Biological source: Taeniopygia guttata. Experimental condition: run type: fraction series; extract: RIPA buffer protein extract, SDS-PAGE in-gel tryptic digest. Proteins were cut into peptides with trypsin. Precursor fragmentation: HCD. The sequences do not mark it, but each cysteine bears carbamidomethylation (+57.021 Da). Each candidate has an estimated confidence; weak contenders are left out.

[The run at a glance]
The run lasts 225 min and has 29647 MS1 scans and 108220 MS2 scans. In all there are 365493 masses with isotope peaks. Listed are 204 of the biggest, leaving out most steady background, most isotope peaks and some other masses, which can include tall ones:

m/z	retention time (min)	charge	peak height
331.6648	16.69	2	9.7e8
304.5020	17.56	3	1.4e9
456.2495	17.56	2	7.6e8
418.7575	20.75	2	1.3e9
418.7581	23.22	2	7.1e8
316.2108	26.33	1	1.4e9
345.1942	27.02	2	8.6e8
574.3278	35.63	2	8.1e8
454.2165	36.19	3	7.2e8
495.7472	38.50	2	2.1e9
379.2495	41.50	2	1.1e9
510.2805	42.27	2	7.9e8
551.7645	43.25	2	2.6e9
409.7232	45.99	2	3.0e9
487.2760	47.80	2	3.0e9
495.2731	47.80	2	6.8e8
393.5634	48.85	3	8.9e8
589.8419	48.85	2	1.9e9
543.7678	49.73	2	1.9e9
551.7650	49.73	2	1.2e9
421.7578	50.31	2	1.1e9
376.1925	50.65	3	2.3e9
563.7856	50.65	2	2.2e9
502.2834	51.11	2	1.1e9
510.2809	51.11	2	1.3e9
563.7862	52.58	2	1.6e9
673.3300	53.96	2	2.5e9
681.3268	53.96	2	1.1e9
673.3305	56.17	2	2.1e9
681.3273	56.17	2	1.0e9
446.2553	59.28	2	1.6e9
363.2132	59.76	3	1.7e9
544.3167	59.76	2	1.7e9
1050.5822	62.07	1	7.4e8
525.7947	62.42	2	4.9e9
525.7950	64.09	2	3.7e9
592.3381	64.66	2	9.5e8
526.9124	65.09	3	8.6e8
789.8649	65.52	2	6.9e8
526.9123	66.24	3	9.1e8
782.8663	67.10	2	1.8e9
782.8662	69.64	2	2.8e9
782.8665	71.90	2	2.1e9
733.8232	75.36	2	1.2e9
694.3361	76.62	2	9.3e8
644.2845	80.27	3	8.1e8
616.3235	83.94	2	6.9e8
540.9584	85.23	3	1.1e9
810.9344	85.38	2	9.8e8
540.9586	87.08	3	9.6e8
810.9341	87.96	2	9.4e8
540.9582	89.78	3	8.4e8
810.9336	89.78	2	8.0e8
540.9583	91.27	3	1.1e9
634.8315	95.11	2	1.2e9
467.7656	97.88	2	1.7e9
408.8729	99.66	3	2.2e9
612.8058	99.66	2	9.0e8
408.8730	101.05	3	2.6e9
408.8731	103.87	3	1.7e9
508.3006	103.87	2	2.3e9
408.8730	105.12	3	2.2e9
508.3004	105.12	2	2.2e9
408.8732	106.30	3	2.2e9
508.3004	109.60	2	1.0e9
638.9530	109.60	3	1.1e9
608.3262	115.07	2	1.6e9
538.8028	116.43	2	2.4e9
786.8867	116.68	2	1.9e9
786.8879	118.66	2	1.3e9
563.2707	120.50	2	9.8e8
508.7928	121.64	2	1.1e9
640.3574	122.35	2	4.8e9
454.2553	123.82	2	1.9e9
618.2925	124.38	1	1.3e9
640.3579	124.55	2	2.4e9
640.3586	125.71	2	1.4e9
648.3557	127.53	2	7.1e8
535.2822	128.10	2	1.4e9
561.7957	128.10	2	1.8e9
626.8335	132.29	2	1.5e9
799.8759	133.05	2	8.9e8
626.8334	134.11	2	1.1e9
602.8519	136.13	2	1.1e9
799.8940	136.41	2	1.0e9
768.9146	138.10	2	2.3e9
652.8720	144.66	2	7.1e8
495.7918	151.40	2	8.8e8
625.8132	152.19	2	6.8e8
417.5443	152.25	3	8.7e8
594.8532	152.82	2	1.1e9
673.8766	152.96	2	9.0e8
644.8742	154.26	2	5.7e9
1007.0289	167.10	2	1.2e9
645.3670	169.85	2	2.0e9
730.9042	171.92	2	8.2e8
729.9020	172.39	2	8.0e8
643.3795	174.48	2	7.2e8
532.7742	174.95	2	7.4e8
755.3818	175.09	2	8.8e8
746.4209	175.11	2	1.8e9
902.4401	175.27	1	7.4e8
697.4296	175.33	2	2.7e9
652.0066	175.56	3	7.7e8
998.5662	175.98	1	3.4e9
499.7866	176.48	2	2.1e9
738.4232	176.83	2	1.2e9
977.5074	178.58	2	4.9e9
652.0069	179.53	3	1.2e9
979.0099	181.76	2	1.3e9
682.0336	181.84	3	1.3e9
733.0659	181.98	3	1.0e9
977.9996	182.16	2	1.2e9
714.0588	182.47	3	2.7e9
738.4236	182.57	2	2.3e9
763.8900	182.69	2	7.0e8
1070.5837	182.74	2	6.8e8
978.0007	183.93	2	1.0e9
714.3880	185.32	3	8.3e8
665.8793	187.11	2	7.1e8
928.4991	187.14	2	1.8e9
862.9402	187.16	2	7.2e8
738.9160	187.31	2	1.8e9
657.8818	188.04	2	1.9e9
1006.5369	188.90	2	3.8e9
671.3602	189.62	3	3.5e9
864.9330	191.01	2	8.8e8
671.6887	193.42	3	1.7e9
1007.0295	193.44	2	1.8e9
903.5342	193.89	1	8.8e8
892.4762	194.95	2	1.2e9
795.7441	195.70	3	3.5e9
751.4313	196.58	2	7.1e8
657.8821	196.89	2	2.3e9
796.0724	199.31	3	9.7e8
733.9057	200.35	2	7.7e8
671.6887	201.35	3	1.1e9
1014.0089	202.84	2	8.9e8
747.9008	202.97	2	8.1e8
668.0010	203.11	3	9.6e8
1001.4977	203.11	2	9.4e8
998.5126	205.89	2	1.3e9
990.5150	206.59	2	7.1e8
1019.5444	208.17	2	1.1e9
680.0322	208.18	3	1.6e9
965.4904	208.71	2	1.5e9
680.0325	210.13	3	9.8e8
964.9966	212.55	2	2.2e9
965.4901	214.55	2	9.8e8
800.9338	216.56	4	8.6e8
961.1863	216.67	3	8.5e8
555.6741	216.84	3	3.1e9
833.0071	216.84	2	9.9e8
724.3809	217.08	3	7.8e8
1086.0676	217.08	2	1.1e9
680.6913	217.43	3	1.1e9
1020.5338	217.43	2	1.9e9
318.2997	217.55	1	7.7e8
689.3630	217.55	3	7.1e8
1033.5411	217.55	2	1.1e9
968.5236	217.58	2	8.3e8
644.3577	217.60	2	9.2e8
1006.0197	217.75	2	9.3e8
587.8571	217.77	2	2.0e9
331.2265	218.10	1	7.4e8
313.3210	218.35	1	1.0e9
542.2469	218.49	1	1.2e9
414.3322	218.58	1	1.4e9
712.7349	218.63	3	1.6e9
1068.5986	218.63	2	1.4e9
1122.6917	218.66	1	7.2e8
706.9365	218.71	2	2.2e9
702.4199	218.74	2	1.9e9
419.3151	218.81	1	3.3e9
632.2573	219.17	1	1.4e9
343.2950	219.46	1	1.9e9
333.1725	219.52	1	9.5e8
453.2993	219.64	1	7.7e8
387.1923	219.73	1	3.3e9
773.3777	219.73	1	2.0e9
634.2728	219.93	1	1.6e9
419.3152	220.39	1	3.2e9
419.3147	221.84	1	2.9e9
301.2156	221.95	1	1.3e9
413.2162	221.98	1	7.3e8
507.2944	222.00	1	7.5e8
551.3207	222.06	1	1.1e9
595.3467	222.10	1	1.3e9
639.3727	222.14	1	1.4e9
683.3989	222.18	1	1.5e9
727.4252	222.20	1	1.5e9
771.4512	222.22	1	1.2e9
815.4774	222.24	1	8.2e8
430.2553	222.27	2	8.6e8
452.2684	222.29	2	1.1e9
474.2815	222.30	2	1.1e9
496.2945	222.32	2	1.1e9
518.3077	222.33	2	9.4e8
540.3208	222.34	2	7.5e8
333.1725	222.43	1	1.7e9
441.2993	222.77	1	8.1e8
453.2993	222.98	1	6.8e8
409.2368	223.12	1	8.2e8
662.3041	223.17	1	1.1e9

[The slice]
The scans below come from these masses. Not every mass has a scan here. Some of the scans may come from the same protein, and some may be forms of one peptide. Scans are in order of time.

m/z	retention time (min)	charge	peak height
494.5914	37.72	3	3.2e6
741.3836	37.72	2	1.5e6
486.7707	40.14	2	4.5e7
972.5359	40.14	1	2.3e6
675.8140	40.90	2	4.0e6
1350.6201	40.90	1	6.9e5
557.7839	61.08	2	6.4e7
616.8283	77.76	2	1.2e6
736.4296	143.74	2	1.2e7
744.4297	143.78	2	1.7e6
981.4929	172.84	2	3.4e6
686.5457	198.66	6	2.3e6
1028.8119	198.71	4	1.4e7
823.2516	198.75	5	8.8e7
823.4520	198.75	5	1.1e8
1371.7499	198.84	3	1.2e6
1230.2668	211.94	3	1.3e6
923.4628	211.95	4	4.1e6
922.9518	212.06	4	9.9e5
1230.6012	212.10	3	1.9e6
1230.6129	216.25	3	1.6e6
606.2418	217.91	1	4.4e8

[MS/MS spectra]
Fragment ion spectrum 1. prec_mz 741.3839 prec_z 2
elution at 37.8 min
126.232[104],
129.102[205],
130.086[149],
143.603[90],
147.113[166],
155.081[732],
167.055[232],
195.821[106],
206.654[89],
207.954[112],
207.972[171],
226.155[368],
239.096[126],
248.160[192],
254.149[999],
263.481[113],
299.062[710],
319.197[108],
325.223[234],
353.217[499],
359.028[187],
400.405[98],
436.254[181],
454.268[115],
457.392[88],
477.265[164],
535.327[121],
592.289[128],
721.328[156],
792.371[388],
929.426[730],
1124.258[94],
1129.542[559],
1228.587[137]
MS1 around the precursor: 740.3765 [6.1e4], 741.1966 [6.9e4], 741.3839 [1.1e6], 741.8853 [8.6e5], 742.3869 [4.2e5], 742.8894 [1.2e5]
Matched peaks: y1 +K (147.113); y2 +T (248.160); y3 +A (319.197); y5 +GT (477.265); y6 +D (592.289); y7 +E (721.328); y8 +A (792.371); y9 +H (929.426); y11 +TV (1129.542); b2 +PG (155.081); b3 +V (254.149); b4 +V (353.217); b5 +T (454.268); y1-H2O (129.102); y1-NH3 (130.086); b5-H2O (436.254); b6-H2O (535.327); a3 (226.155); a4 (325.223)
Call: PGVVTVHAEDGTATK
Certainty: 0.99
Close rivals: none

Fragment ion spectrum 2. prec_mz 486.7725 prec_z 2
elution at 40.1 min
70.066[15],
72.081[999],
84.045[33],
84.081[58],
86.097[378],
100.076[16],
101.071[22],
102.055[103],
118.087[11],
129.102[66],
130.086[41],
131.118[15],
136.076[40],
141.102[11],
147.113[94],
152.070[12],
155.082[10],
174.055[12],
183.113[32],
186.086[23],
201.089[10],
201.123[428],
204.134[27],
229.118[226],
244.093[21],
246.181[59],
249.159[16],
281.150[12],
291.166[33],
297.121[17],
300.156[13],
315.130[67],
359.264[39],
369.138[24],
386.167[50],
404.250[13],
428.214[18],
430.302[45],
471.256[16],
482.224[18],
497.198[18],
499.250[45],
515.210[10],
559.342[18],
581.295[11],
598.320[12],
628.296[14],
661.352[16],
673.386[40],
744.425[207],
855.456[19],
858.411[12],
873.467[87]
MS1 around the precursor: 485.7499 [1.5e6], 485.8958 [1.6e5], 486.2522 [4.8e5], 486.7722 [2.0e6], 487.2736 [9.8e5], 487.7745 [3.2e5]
Matched peaks: y1 +K (147.113); y2 +V (246.181); y3 +L (359.264); y4 +A (430.302); y5 +E (559.342); y6 +N (673.386); y7 +A (744.425); y8 +E (873.467); b2 +VE (229.118); b3 +A (300.156); y1-H2O (129.102); y1-NH3 (130.086); y8-H2O (855.456); a2 (201.123); internal-AN (186.086); internal-EA (201.089); internal-NE (244.093); internal-EAN-H2O (297.121); internal-EAN (315.130); internal-ANEA (386.167); internal-NEAL (428.214); immonium V (72.081); immonium E-H2O (84.045); immonium K-NH3 (84.081); immonium L/I (86.097); immonium E (102.055)
Call: VEANEALVK
Certainty: 0.99
Close rivals: none

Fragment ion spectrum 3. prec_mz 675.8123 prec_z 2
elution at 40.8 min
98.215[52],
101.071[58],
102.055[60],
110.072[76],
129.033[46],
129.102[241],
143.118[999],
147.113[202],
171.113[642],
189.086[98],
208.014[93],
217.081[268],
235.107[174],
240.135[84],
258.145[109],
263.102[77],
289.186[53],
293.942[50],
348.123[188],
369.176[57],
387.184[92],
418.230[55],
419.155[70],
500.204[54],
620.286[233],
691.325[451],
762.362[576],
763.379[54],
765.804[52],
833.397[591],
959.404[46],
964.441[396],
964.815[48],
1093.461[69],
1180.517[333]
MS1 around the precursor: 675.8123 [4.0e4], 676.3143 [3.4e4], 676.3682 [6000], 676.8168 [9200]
Matched peaks: y1 +K (147.113); y3 +AA (289.186); y4 +E (418.230); y6 +SD (620.286); y7 +A (691.325); y8 +A (762.362); y9 +A (833.397); y10 +M (964.441); y12 +SE (1180.517); b2 +AV (171.113); b3 +S (258.145); b4 +E (387.184); y1-H2O (129.102); b3-H2O (240.135); b4-H2O (369.176); a2 (143.118); internal-SE-CO (189.086); internal-SE (217.081); internal-SEM (348.123); immonium E (102.055)
Call: AVSEMAAASDEAAK
Certainty: 0.99
Close rivals: none

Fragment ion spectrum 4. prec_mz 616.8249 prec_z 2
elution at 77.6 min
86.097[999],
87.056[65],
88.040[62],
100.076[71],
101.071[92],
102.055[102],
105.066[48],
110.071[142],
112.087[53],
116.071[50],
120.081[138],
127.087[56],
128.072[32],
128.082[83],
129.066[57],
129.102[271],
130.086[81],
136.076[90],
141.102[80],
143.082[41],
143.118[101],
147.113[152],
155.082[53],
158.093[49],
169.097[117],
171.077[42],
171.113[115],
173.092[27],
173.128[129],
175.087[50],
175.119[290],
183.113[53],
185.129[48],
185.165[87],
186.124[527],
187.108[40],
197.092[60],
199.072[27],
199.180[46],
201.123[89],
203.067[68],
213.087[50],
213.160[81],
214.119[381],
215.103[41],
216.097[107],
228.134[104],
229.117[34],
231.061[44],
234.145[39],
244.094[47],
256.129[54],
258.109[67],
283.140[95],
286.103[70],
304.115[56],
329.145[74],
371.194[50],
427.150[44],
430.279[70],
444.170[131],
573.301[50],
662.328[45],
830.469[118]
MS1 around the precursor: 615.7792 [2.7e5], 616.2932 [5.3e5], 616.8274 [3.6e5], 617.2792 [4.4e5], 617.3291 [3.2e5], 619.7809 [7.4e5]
Matched peaks: y1 +R (175.119); y7 (830.469); y10²⁺ +DTV (573.301); b2 +SD (203.067); b3 +T (304.115); y1-NH3 (158.093); b3-H2O (286.103); immonium L/I (86.097); immonium N (87.056); immonium D (88.040); immonium E (102.055); immonium R-NH3 (112.087)
Call: SDTVNSLVLER
Certainty: 0.40
Close rivals: none

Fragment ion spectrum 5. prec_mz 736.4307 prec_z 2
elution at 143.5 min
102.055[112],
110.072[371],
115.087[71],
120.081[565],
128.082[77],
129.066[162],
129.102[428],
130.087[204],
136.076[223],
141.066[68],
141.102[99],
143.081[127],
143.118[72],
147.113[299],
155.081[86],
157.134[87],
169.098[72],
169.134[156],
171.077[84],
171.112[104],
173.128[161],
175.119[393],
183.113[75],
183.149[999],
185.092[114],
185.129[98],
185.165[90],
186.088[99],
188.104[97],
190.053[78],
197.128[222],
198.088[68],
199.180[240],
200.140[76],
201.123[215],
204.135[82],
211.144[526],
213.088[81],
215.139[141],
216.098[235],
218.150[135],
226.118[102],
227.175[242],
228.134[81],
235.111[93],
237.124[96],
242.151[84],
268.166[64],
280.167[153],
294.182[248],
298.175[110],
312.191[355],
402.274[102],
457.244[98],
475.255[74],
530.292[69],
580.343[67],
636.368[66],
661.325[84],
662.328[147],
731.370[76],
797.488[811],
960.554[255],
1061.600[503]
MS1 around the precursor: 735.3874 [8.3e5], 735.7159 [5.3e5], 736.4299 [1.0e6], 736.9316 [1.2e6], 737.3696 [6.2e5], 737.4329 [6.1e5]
Matched peaks: y1 +K (147.113); y2 +A (218.150); y4 +AL (402.274); y8 (797.488); y9 +Y (960.554); y10 +T (1061.600); y12²⁺ +PI (636.368); b2 +LS (201.123); b3 +P (298.175); y1-H2O (129.102); y1-NH3 (130.087); y2-H2O (200.140); b2-H2O (183.113); b3-H2O (280.167); a2 (173.128); internal-GLA (242.151); internal-PIT-H2O (294.182); internal-PIT (312.191); internal-PITY (475.255); internal-PQGLAL (580.343); immonium Y (136.076)
Call: LSPITYPQGLALAK
Certainty: 0.99
Close rivals: none

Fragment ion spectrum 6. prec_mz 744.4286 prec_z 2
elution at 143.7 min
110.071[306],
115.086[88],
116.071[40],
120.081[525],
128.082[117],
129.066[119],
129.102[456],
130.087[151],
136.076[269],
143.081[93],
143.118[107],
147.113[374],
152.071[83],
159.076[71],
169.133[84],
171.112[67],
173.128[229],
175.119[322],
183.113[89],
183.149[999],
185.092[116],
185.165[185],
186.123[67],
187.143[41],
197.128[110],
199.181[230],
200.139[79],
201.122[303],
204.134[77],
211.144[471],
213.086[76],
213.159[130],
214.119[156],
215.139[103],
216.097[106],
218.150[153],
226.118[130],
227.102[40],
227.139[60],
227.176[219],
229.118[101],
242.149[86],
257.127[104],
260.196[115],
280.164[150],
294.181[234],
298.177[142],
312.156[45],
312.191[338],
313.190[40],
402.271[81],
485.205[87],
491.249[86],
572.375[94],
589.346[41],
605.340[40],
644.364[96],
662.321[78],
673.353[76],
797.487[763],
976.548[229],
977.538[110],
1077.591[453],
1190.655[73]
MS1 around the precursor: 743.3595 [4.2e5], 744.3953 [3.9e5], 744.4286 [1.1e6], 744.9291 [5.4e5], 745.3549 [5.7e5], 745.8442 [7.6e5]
Matched peaks: -
Call: unknown

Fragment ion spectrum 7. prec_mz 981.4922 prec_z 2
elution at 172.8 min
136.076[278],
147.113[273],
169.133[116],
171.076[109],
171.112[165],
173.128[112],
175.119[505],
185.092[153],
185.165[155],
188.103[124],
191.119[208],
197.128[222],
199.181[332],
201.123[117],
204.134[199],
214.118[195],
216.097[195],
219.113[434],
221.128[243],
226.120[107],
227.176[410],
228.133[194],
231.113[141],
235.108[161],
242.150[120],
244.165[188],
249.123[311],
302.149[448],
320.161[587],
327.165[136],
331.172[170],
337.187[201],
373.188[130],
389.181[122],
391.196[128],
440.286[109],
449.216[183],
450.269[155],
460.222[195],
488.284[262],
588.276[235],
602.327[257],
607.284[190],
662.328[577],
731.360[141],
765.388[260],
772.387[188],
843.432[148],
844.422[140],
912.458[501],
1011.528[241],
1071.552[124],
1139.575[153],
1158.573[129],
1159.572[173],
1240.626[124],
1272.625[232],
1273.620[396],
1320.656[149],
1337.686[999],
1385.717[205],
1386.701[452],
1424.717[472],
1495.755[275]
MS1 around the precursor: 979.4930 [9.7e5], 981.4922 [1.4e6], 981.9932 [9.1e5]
Matched peaks: y1 +K (147.113); y5 (488.284); y6 +N (602.327); y7 +Y (765.388); y8 +F (912.458); y9 +V (1011.528); y10 +Q (1139.575); y11 +T (1240.626); y12 +P (1337.686); y13 +S (1424.717); y14 +A (1495.755); b2 +AF (219.113); b3 +T (320.161); y12-NH3 (1320.656); b3-H2O (302.149); b4-H2O (449.216); b6-H2O (607.284); a2 (191.119); internal-SP (185.092); internal-NV (214.118); internal-FT-CO (221.128); internal-QV (228.133); internal-FT-H2O (231.113); internal-FT (249.123); internal-PTQ (327.165); immonium Y (136.076)
Call: AFTFASPTQVFYNGANVK
Certainty: 0.99
Close rivals: none

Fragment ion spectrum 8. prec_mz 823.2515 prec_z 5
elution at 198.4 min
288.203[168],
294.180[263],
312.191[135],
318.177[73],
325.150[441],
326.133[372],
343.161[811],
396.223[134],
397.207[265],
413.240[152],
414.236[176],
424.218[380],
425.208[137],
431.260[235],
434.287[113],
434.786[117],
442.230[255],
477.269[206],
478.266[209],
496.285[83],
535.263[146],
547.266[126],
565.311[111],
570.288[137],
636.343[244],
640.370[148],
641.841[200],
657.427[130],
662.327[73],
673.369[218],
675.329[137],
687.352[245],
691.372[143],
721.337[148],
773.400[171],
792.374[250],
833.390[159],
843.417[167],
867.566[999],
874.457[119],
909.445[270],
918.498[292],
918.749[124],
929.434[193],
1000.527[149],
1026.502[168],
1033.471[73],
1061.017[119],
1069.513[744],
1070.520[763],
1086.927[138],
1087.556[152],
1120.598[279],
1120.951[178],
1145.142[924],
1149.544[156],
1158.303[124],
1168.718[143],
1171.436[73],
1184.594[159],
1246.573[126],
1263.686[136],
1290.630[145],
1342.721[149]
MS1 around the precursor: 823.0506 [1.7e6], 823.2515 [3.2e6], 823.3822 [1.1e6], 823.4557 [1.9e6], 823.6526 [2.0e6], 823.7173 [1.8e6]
Matched peaks: y5 (477.269); y7 +ED (721.337); y8 +A (792.374); y9 +H (929.434); y22²⁺ (1145.142); b3 +QVD (343.161); b4 +V (442.230); b3-H2O (325.150); b3-NH3 (326.133); b4-H2O (424.218); b4-NH3 (425.208); b12-H2O (1184.594); a4 (414.236); internal-PTL-H2O (294.180); internal-PTL (312.191); internal-PTLT (413.240)
Call: QVDVPTLTGSFGILASHVPTLQVLRPGVVTVHAEDGTATK at M+1
Certainty: 0.55
Close rivals: none

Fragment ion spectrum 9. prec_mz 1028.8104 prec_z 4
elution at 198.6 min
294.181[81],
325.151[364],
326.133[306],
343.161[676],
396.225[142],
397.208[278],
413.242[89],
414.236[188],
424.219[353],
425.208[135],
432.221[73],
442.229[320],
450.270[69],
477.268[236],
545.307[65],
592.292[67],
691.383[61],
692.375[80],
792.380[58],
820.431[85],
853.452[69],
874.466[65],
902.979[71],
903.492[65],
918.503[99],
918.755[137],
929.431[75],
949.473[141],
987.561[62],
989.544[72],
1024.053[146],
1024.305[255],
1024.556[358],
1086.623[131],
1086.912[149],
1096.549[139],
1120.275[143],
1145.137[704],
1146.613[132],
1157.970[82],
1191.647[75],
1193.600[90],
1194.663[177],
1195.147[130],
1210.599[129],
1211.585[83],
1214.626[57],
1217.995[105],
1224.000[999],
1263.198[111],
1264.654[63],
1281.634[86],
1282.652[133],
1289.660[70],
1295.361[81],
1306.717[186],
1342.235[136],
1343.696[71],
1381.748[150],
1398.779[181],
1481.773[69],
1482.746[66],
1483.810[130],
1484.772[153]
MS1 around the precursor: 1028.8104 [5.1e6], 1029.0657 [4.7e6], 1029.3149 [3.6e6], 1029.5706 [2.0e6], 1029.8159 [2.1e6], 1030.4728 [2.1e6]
Matched peaks: y5 (477.268); y6 +D (592.292); y8 +AE (792.380); y9 +H (929.431); y15 (1481.773); y19²⁺ (989.544); y22²⁺ +PTL (1145.137); y23²⁺ +V (1194.663); y24²⁺ +H (1263.198); y25²⁺ +S (1306.717); y26²⁺ +A (1342.235); y27²⁺ +L (1398.779); y29²⁺ +GI (1483.810); y33³⁺ (1120.275); y34³⁺ +L (1157.970); y35³⁺ +T (1191.647); y36³⁺ +P (1224.000); y38³⁺ +DV (1295.361); b3 +QVD (343.161); b4 +V (442.229); y12-H2O (1210.599); y12-NH3 (1211.585); b3-H2O (325.151); b3-NH3 (326.133); b4-H2O (424.219); b4-NH3 (425.208); b17-H2O²⁺ (853.452); b18-H2O²⁺ (902.979); b18-NH3²⁺ (903.492); a4 (414.236); p-H2O⁴⁺ (1024.053); p-NH3⁴⁺ (1024.305); internal-PTLT (413.242); p-NH3⁴⁺ iso1 (1024.556)
Call: QVDVPTLTGSFGILASHVPTLQVLRPGVVTVHAEDGTATK at M+1
Certainty: 0.90
Close rivals: none

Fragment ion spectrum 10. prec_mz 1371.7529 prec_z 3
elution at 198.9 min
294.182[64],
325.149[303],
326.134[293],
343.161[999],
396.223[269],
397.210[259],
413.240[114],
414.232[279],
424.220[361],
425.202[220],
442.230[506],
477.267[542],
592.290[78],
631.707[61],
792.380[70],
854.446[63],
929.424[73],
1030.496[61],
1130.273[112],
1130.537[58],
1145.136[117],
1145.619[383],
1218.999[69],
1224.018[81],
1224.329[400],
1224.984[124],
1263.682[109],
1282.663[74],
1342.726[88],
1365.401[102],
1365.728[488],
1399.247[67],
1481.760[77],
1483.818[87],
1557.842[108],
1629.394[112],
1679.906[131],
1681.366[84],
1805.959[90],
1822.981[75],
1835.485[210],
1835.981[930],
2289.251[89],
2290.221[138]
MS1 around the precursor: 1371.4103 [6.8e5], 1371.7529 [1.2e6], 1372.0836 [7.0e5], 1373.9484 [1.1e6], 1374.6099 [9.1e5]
Matched peaks: y5 (477.267); y6 +D (592.290); y8 +AE (792.380); y9 +H (929.424); y15 (1481.760); y22 (2289.251); y22²⁺ (1145.136); y29²⁺ (1483.818); y32²⁺ +GSF (1629.394); y33²⁺ +T (1679.906); y36²⁺ +PTL (1835.485); b3 +QVD (343.161); b4 +V (442.230); b8 (854.446); b18 (1822.981); b3-H2O (325.149); b3-NH3 (326.134); b4-H2O (424.220); b4-NH3 (425.202); b18-NH3 (1805.959); a4 (414.232); p-NH3³⁺ (1365.401); internal-PTLT (413.240); p-NH3³⁺ iso1 (1365.728); y36²⁺ iso1 (1835.981)
Call: QVDVPTLTGSFGILASHVPTLQVLRPGVVTVHAEDGTATK at M+2
Certainty: 0.85
Close rivals: QVDVPTLTGSFGILASHVPTLQ(deam)VLRPGVVTVHAEDGTATK at M+1 - 0.05

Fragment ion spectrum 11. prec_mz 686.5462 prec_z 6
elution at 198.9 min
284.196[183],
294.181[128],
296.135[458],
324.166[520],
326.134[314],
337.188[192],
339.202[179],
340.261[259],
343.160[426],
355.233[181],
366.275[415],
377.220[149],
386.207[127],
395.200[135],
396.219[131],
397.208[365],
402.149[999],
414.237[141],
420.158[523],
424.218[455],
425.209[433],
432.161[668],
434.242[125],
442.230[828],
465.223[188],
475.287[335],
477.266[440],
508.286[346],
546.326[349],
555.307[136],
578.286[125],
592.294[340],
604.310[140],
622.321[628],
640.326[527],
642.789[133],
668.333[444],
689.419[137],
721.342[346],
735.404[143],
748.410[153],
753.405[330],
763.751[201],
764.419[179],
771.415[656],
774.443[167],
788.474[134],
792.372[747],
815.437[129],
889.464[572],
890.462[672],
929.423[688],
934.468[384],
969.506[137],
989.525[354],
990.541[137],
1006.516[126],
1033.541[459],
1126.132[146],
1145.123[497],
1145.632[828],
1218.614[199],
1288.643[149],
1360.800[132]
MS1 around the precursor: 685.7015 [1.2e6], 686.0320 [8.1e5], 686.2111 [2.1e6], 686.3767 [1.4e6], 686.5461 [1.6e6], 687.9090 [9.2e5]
Matched peaks: y5 (477.266); y6 +D (592.294); y7 +E (721.342); y8 +A (792.372); y9 +H (929.423); y9²⁺ (465.223); y19²⁺ (989.525); y22²⁺ +PTL (1145.123); y22³⁺ (763.751); b3 +QVD (343.160); b4 +V (442.230); b6 +PT (640.326); b7 +L (753.405); b3-NH3 (326.134); b4-H2O (424.218); b4-NH3 (425.209); b6-H2O (622.321); b7-H2O (735.404); a4 (414.237); internal-GIL (284.196); internal-ASH (296.135); internal-SHV (324.166); internal-GILA (355.233); internal-ASHV (395.200); y22²⁺ iso1 (1145.632)
Call: QVDVPTLTGSFGILASHVPTLQVLRPGVVTVHAEDGTATK at M+3
Certainty: 0.90
Close rivals: none

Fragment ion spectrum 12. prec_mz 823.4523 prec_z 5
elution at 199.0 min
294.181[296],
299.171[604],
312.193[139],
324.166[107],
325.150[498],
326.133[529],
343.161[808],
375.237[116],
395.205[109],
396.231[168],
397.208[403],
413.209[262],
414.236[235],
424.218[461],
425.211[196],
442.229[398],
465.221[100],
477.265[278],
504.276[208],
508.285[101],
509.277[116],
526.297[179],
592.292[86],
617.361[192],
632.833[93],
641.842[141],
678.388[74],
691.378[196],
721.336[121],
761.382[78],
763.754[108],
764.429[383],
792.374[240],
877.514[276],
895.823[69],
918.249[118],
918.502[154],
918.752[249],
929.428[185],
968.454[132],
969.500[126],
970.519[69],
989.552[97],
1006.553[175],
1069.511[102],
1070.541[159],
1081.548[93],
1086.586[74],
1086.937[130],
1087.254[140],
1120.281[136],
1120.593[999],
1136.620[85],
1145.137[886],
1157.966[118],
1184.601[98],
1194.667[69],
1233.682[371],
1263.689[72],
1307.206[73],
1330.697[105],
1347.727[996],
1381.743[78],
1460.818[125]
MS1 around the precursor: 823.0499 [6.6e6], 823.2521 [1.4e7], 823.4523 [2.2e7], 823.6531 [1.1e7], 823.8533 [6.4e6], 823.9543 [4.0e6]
Matched peaks: y5 (477.265); y6 +D (592.292); y7 +E (721.336); y8 +A (792.374); y9 +H (929.428); y9²⁺ (465.221); y19²⁺ (989.552); y22²⁺ +PTL (1145.137); y22³⁺ (763.754); y23²⁺ +V (1194.667); y32³⁺ (1086.586); y33³⁺ +T (1120.281); y34³⁺ +L (1157.966); b3 +QVD (343.161); b4 +V (442.229); y22-NH3²⁺ (1136.620); b3-H2O (325.150); b3-NH3 (326.133); b4-H2O (424.218); b4-NH3 (425.211); b12-H2O (1184.601); b25-NH3²⁺ (1307.206); a4 (414.236); internal-PTL-H2O (294.181); internal-PTL (312.193); internal-SHV (324.166); internal-ASHV (395.205)
Call: QVDVPTLTGSFGILASHVPTLQVLRPGVVTVHAEDGTATK at M+2
Certainty: 0.90
Close rivals: none

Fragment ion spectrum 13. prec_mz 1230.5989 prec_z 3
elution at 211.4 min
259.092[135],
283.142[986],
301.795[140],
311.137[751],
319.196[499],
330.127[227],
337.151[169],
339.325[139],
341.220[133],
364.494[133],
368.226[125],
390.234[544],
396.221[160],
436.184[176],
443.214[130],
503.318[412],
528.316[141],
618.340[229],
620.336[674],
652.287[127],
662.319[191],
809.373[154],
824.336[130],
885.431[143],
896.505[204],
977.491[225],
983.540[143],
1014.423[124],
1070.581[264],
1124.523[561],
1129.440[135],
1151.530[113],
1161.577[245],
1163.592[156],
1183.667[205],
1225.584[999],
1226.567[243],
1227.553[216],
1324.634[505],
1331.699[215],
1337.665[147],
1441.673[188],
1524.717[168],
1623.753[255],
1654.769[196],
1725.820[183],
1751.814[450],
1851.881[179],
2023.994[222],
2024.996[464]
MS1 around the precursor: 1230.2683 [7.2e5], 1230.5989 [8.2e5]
Matched peaks: y3 +TAK (319.196); y4 +A (390.234); y5 +L (503.318); y6 +D (618.340); y9 +DML (977.491); y10 +M(ox) (1124.523); y11 +T (1225.584); y12 +V (1324.634); b2 +YF (311.137); b16 (1623.753); b17 +Q (1751.814); y11-CH4SO (1161.577); b8-H2O (809.373); a2 (283.142); internal-EE (259.092); internal-AEE (330.127); internal-LAEE (443.214)
Call: YFVSSGSVSVHADSTVQVLAEEAVTM(ox)DMLDLATAK at M+2
Certainty: 0.80
Close rivals: YFVSSGSVSVHADSTVQVLAEEAVTMDM(ox)LDLATAK at M+2 - 0.10

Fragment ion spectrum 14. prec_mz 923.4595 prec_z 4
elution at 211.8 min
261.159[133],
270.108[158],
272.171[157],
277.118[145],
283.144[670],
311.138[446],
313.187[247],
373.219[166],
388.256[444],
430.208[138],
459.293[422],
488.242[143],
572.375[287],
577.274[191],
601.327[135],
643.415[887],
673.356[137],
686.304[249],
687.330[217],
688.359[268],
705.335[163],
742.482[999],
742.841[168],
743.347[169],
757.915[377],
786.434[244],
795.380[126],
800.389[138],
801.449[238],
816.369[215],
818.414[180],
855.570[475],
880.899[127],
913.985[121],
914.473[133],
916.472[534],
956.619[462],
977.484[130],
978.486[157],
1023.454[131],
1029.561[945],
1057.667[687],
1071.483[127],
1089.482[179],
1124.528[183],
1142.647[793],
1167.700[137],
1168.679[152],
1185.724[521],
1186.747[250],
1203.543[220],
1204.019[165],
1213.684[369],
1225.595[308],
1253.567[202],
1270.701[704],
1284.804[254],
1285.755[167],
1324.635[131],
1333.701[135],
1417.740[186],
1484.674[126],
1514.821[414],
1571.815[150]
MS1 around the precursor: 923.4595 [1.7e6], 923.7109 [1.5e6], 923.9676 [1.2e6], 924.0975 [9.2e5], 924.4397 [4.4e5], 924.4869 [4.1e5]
Matched peaks: y9 (977.484); y10 +M(ox) (1124.528); y11 +T (1225.595); y12 +V (1324.635); b2 +YF (311.138); y6-NH3 (601.327); a2 (283.144); y9 iso1 (978.486)
Call: YFVSSGSVSVHADSTVQVLAEEAVTM(ox)DMLDLATAK at M+3
Certainty: 0.50
Close rivals: YFVSSGSVSVHADSTVQVLAEEAVTMDM(ox)LDLATAK at M+3 - 0.10

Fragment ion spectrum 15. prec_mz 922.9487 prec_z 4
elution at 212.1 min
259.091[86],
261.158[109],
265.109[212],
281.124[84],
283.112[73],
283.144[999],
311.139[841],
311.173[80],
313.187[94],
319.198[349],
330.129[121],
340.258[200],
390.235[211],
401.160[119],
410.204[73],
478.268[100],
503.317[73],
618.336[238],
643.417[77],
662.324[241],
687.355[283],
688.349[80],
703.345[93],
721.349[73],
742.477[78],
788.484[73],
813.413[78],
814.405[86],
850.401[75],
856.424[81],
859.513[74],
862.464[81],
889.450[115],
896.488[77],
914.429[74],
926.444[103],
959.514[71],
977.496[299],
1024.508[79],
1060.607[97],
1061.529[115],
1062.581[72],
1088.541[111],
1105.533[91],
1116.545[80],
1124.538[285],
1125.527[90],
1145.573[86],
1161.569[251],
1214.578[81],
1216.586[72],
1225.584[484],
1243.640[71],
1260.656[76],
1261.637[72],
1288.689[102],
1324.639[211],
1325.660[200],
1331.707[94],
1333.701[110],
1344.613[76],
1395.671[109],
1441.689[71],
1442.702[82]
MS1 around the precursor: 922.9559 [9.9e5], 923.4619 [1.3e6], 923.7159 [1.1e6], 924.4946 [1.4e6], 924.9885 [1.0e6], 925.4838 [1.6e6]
Matched peaks: y3 +TAK (319.198); y4 +A (390.235); y5 +L (503.317); y6 +D (618.336); y8 +ML (862.464); y9 +D (977.496); y10 +M(ox) (1124.538); y11 +T (1225.584); y12 +V (1324.639); y13 +A (1395.671); b2 +YF (311.139); b3 +V (410.204); b9 (914.429); y12-CH4SO (1260.656); y19-NH3²⁺ (1024.508); a2 (283.144); internal-EE (259.091); internal-AEE (330.129)
Call: YFVSSGSVSVHADSTVQVLAEEAVTM(ox)DMLDLATAK at M+1
Certainty: 0.70
Close rivals: YFVSSGSVSVHADSTVQ(deam)VLAEEAVTM(ox)DMLDLATAK - 0.20

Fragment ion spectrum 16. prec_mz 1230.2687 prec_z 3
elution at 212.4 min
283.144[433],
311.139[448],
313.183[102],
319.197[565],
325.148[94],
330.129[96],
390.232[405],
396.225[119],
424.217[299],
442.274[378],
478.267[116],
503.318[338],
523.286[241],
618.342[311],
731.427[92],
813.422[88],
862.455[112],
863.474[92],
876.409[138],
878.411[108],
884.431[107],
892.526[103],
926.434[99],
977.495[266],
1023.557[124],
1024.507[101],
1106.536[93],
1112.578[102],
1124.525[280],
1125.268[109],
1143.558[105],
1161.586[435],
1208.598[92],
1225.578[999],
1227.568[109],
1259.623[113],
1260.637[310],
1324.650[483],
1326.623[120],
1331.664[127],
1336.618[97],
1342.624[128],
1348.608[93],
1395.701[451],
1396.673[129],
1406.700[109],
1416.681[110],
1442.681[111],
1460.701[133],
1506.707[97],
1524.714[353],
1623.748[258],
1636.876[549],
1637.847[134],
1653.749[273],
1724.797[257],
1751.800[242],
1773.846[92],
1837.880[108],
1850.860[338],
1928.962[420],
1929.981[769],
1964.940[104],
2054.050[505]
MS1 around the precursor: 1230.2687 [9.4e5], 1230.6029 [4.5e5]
Matched peaks: y3 +TAK (319.197); y4 +A (390.232); y5 +L (503.318); y6 +D (618.342); y7 +L (731.427); y8 +M (862.455); y9 +D (977.495); y10 +M(ox) (1124.525); y11 +T (1225.578); y12 +V (1324.650); y13 +A (1395.701); y15 +EE (1653.749); y16 +A (1724.797); y17 +L (1837.880); b2 +YF (311.139); b13 (1336.618); b15 +ST (1524.714); b16 +V (1623.748); b17 +Q (1751.800); b17²⁺ (876.409); b18 +V (1850.860); y10-H2O (1106.536); y19-NH3²⁺ (1024.507); y24-H2O²⁺ (1260.637); b15-H2O (1506.707); a2 (283.144); p-CH4SO³⁺ (1208.598); internal-AEE (330.129)
Call: YFVSSGSVSVHADSTVQVLAEEAVTM(ox)DMLDLATAK at M+1
Certainty: 0.98
Close rivals: none

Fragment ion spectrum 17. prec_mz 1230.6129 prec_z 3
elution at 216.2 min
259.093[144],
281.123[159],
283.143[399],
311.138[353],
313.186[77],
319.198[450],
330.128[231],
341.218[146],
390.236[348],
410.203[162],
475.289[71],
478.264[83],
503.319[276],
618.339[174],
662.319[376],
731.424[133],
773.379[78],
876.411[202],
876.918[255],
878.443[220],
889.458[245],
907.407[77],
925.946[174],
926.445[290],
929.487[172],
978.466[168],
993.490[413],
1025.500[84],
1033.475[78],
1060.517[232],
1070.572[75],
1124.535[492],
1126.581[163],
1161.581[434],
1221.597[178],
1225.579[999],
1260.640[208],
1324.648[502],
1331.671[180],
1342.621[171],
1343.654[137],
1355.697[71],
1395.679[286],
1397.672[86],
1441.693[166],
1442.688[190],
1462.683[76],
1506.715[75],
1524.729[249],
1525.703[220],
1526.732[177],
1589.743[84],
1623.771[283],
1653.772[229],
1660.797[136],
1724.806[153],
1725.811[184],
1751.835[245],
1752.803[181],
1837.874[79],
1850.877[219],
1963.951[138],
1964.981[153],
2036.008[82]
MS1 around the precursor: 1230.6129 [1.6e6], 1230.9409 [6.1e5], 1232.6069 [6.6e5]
Matched peaks: y3 +TAK (319.198); y4 +A (390.236); y5 +L (503.319); y6 +D (618.339); y7 +L (731.424); y9 +DM(ox) (993.490); y10 +M (1124.535); y11 +T (1225.579); y12 +V (1324.648); y13 +A (1395.679); y14 +E (1524.729); y15 +E (1653.772); y16 +A (1724.806); y17 +L (1837.874); b2 +YF (311.138); b3 +V (410.203); b12 (1221.597); b16 (1623.771); b17 +Q (1751.835); b17²⁺ (876.411); b18 +V (1850.877); b18²⁺ (925.946); b19 +L (1963.951); y9-CH4SO (929.487); y11-CH4SO (1161.581); b15-H2O (1506.715); b29-H2O²⁺ (1526.732); a2 (283.143); internal-EE (259.093); internal-AEE (330.128); internal-QVL (341.218); b17²⁺ iso1 (876.918); b18²⁺ iso1 (926.445); y16 iso1 (1725.811)
Call: YFVSSGSVSVHADSTVQVLAEEAVTMDM(ox)LDLATAK at M+2
Certainty: 0.90
Close rivals: none

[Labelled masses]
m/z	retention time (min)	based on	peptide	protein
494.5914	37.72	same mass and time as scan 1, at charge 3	PGVVTVHAEDGTATK	ATP5F1D
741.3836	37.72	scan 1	PGVVTVHAEDGTATK	ATP5F1D
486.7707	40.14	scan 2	VEANEALVK	ATP5F1D
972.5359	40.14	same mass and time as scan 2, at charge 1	VEANEALVK	ATP5F1D
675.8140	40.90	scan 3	AVSEMAAASDEAAK	ATP5F1D
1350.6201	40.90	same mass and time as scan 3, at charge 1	AVSEMAAASDEAAK	ATP5F1D
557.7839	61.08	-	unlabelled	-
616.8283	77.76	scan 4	SDTVNSLVLER (only a guess)	WEE2, if the peptide is right
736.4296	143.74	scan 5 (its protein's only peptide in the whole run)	LSPITYPQGLALAK	RAC2 (rests on one peptide)
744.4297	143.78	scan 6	unlabelled	-
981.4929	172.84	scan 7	AFTFASPTQVFYNGANVK	ATP5F1D
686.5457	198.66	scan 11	QVDVPTLTGSFGILASHVPTLQVLRPGVVTVHAEDGTATK at M+3	ATP5F1D
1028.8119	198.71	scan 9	QVDVPTLTGSFGILASHVPTLQVLRPGVVTVHAEDGTATK at M+1	ATP5F1D
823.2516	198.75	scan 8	QVDVPTLTGSFGILASHVPTLQVLRPGVVTVHAEDGTATK at M+1 (uncertain)	ATP5F1D, if the peptide is right
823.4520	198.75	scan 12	QVDVPTLTGSFGILASHVPTLQVLRPGVVTVHAEDGTATK at M+2	ATP5F1D
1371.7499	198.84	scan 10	QVDVPTLTGSFGILASHVPTLQVLRPGVVTVHAEDGTATK at M+2	ATP5F1D
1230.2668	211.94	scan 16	YFVSSGSVSVHADSTVQVLAEEAVTM(ox)DMLDLATAK at M+1	ATP5F1D
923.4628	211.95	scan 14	YFVSSGSVSVHADSTVQVLAEEAVTM(ox)DMLDLATAK at M+3 (only a guess)	ATP5F1D, if the peptide is right
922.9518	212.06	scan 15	YFVSSGSVSVHADSTVQVLAEEAVTM(ox)DMLDLATAK at M+1 (uncertain)	ATP5F1D
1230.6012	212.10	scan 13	YFVSSGSVSVHADSTVQVLAEEAVTM(ox)DMLDLATAK at M+2 (site uncertain)	ATP5F1D
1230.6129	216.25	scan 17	YFVSSGSVSVHADSTVQVLAEEAVTMDM(ox)LDLATAK at M+2	ATP5F1D
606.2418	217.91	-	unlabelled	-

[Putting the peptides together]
- Scans 1, 2, 3, 7, 9, 10, 11, 12, 13, 15, 16 and 17: 6 peptides of ATP synthase F(1) complex subunit delta, mitochondrial (ATP5F1D, H0YRK7). These scans cover residues 37-129, 135-148 and 155-163 of its 166 residues. Scans 8 and 14 may belong here too.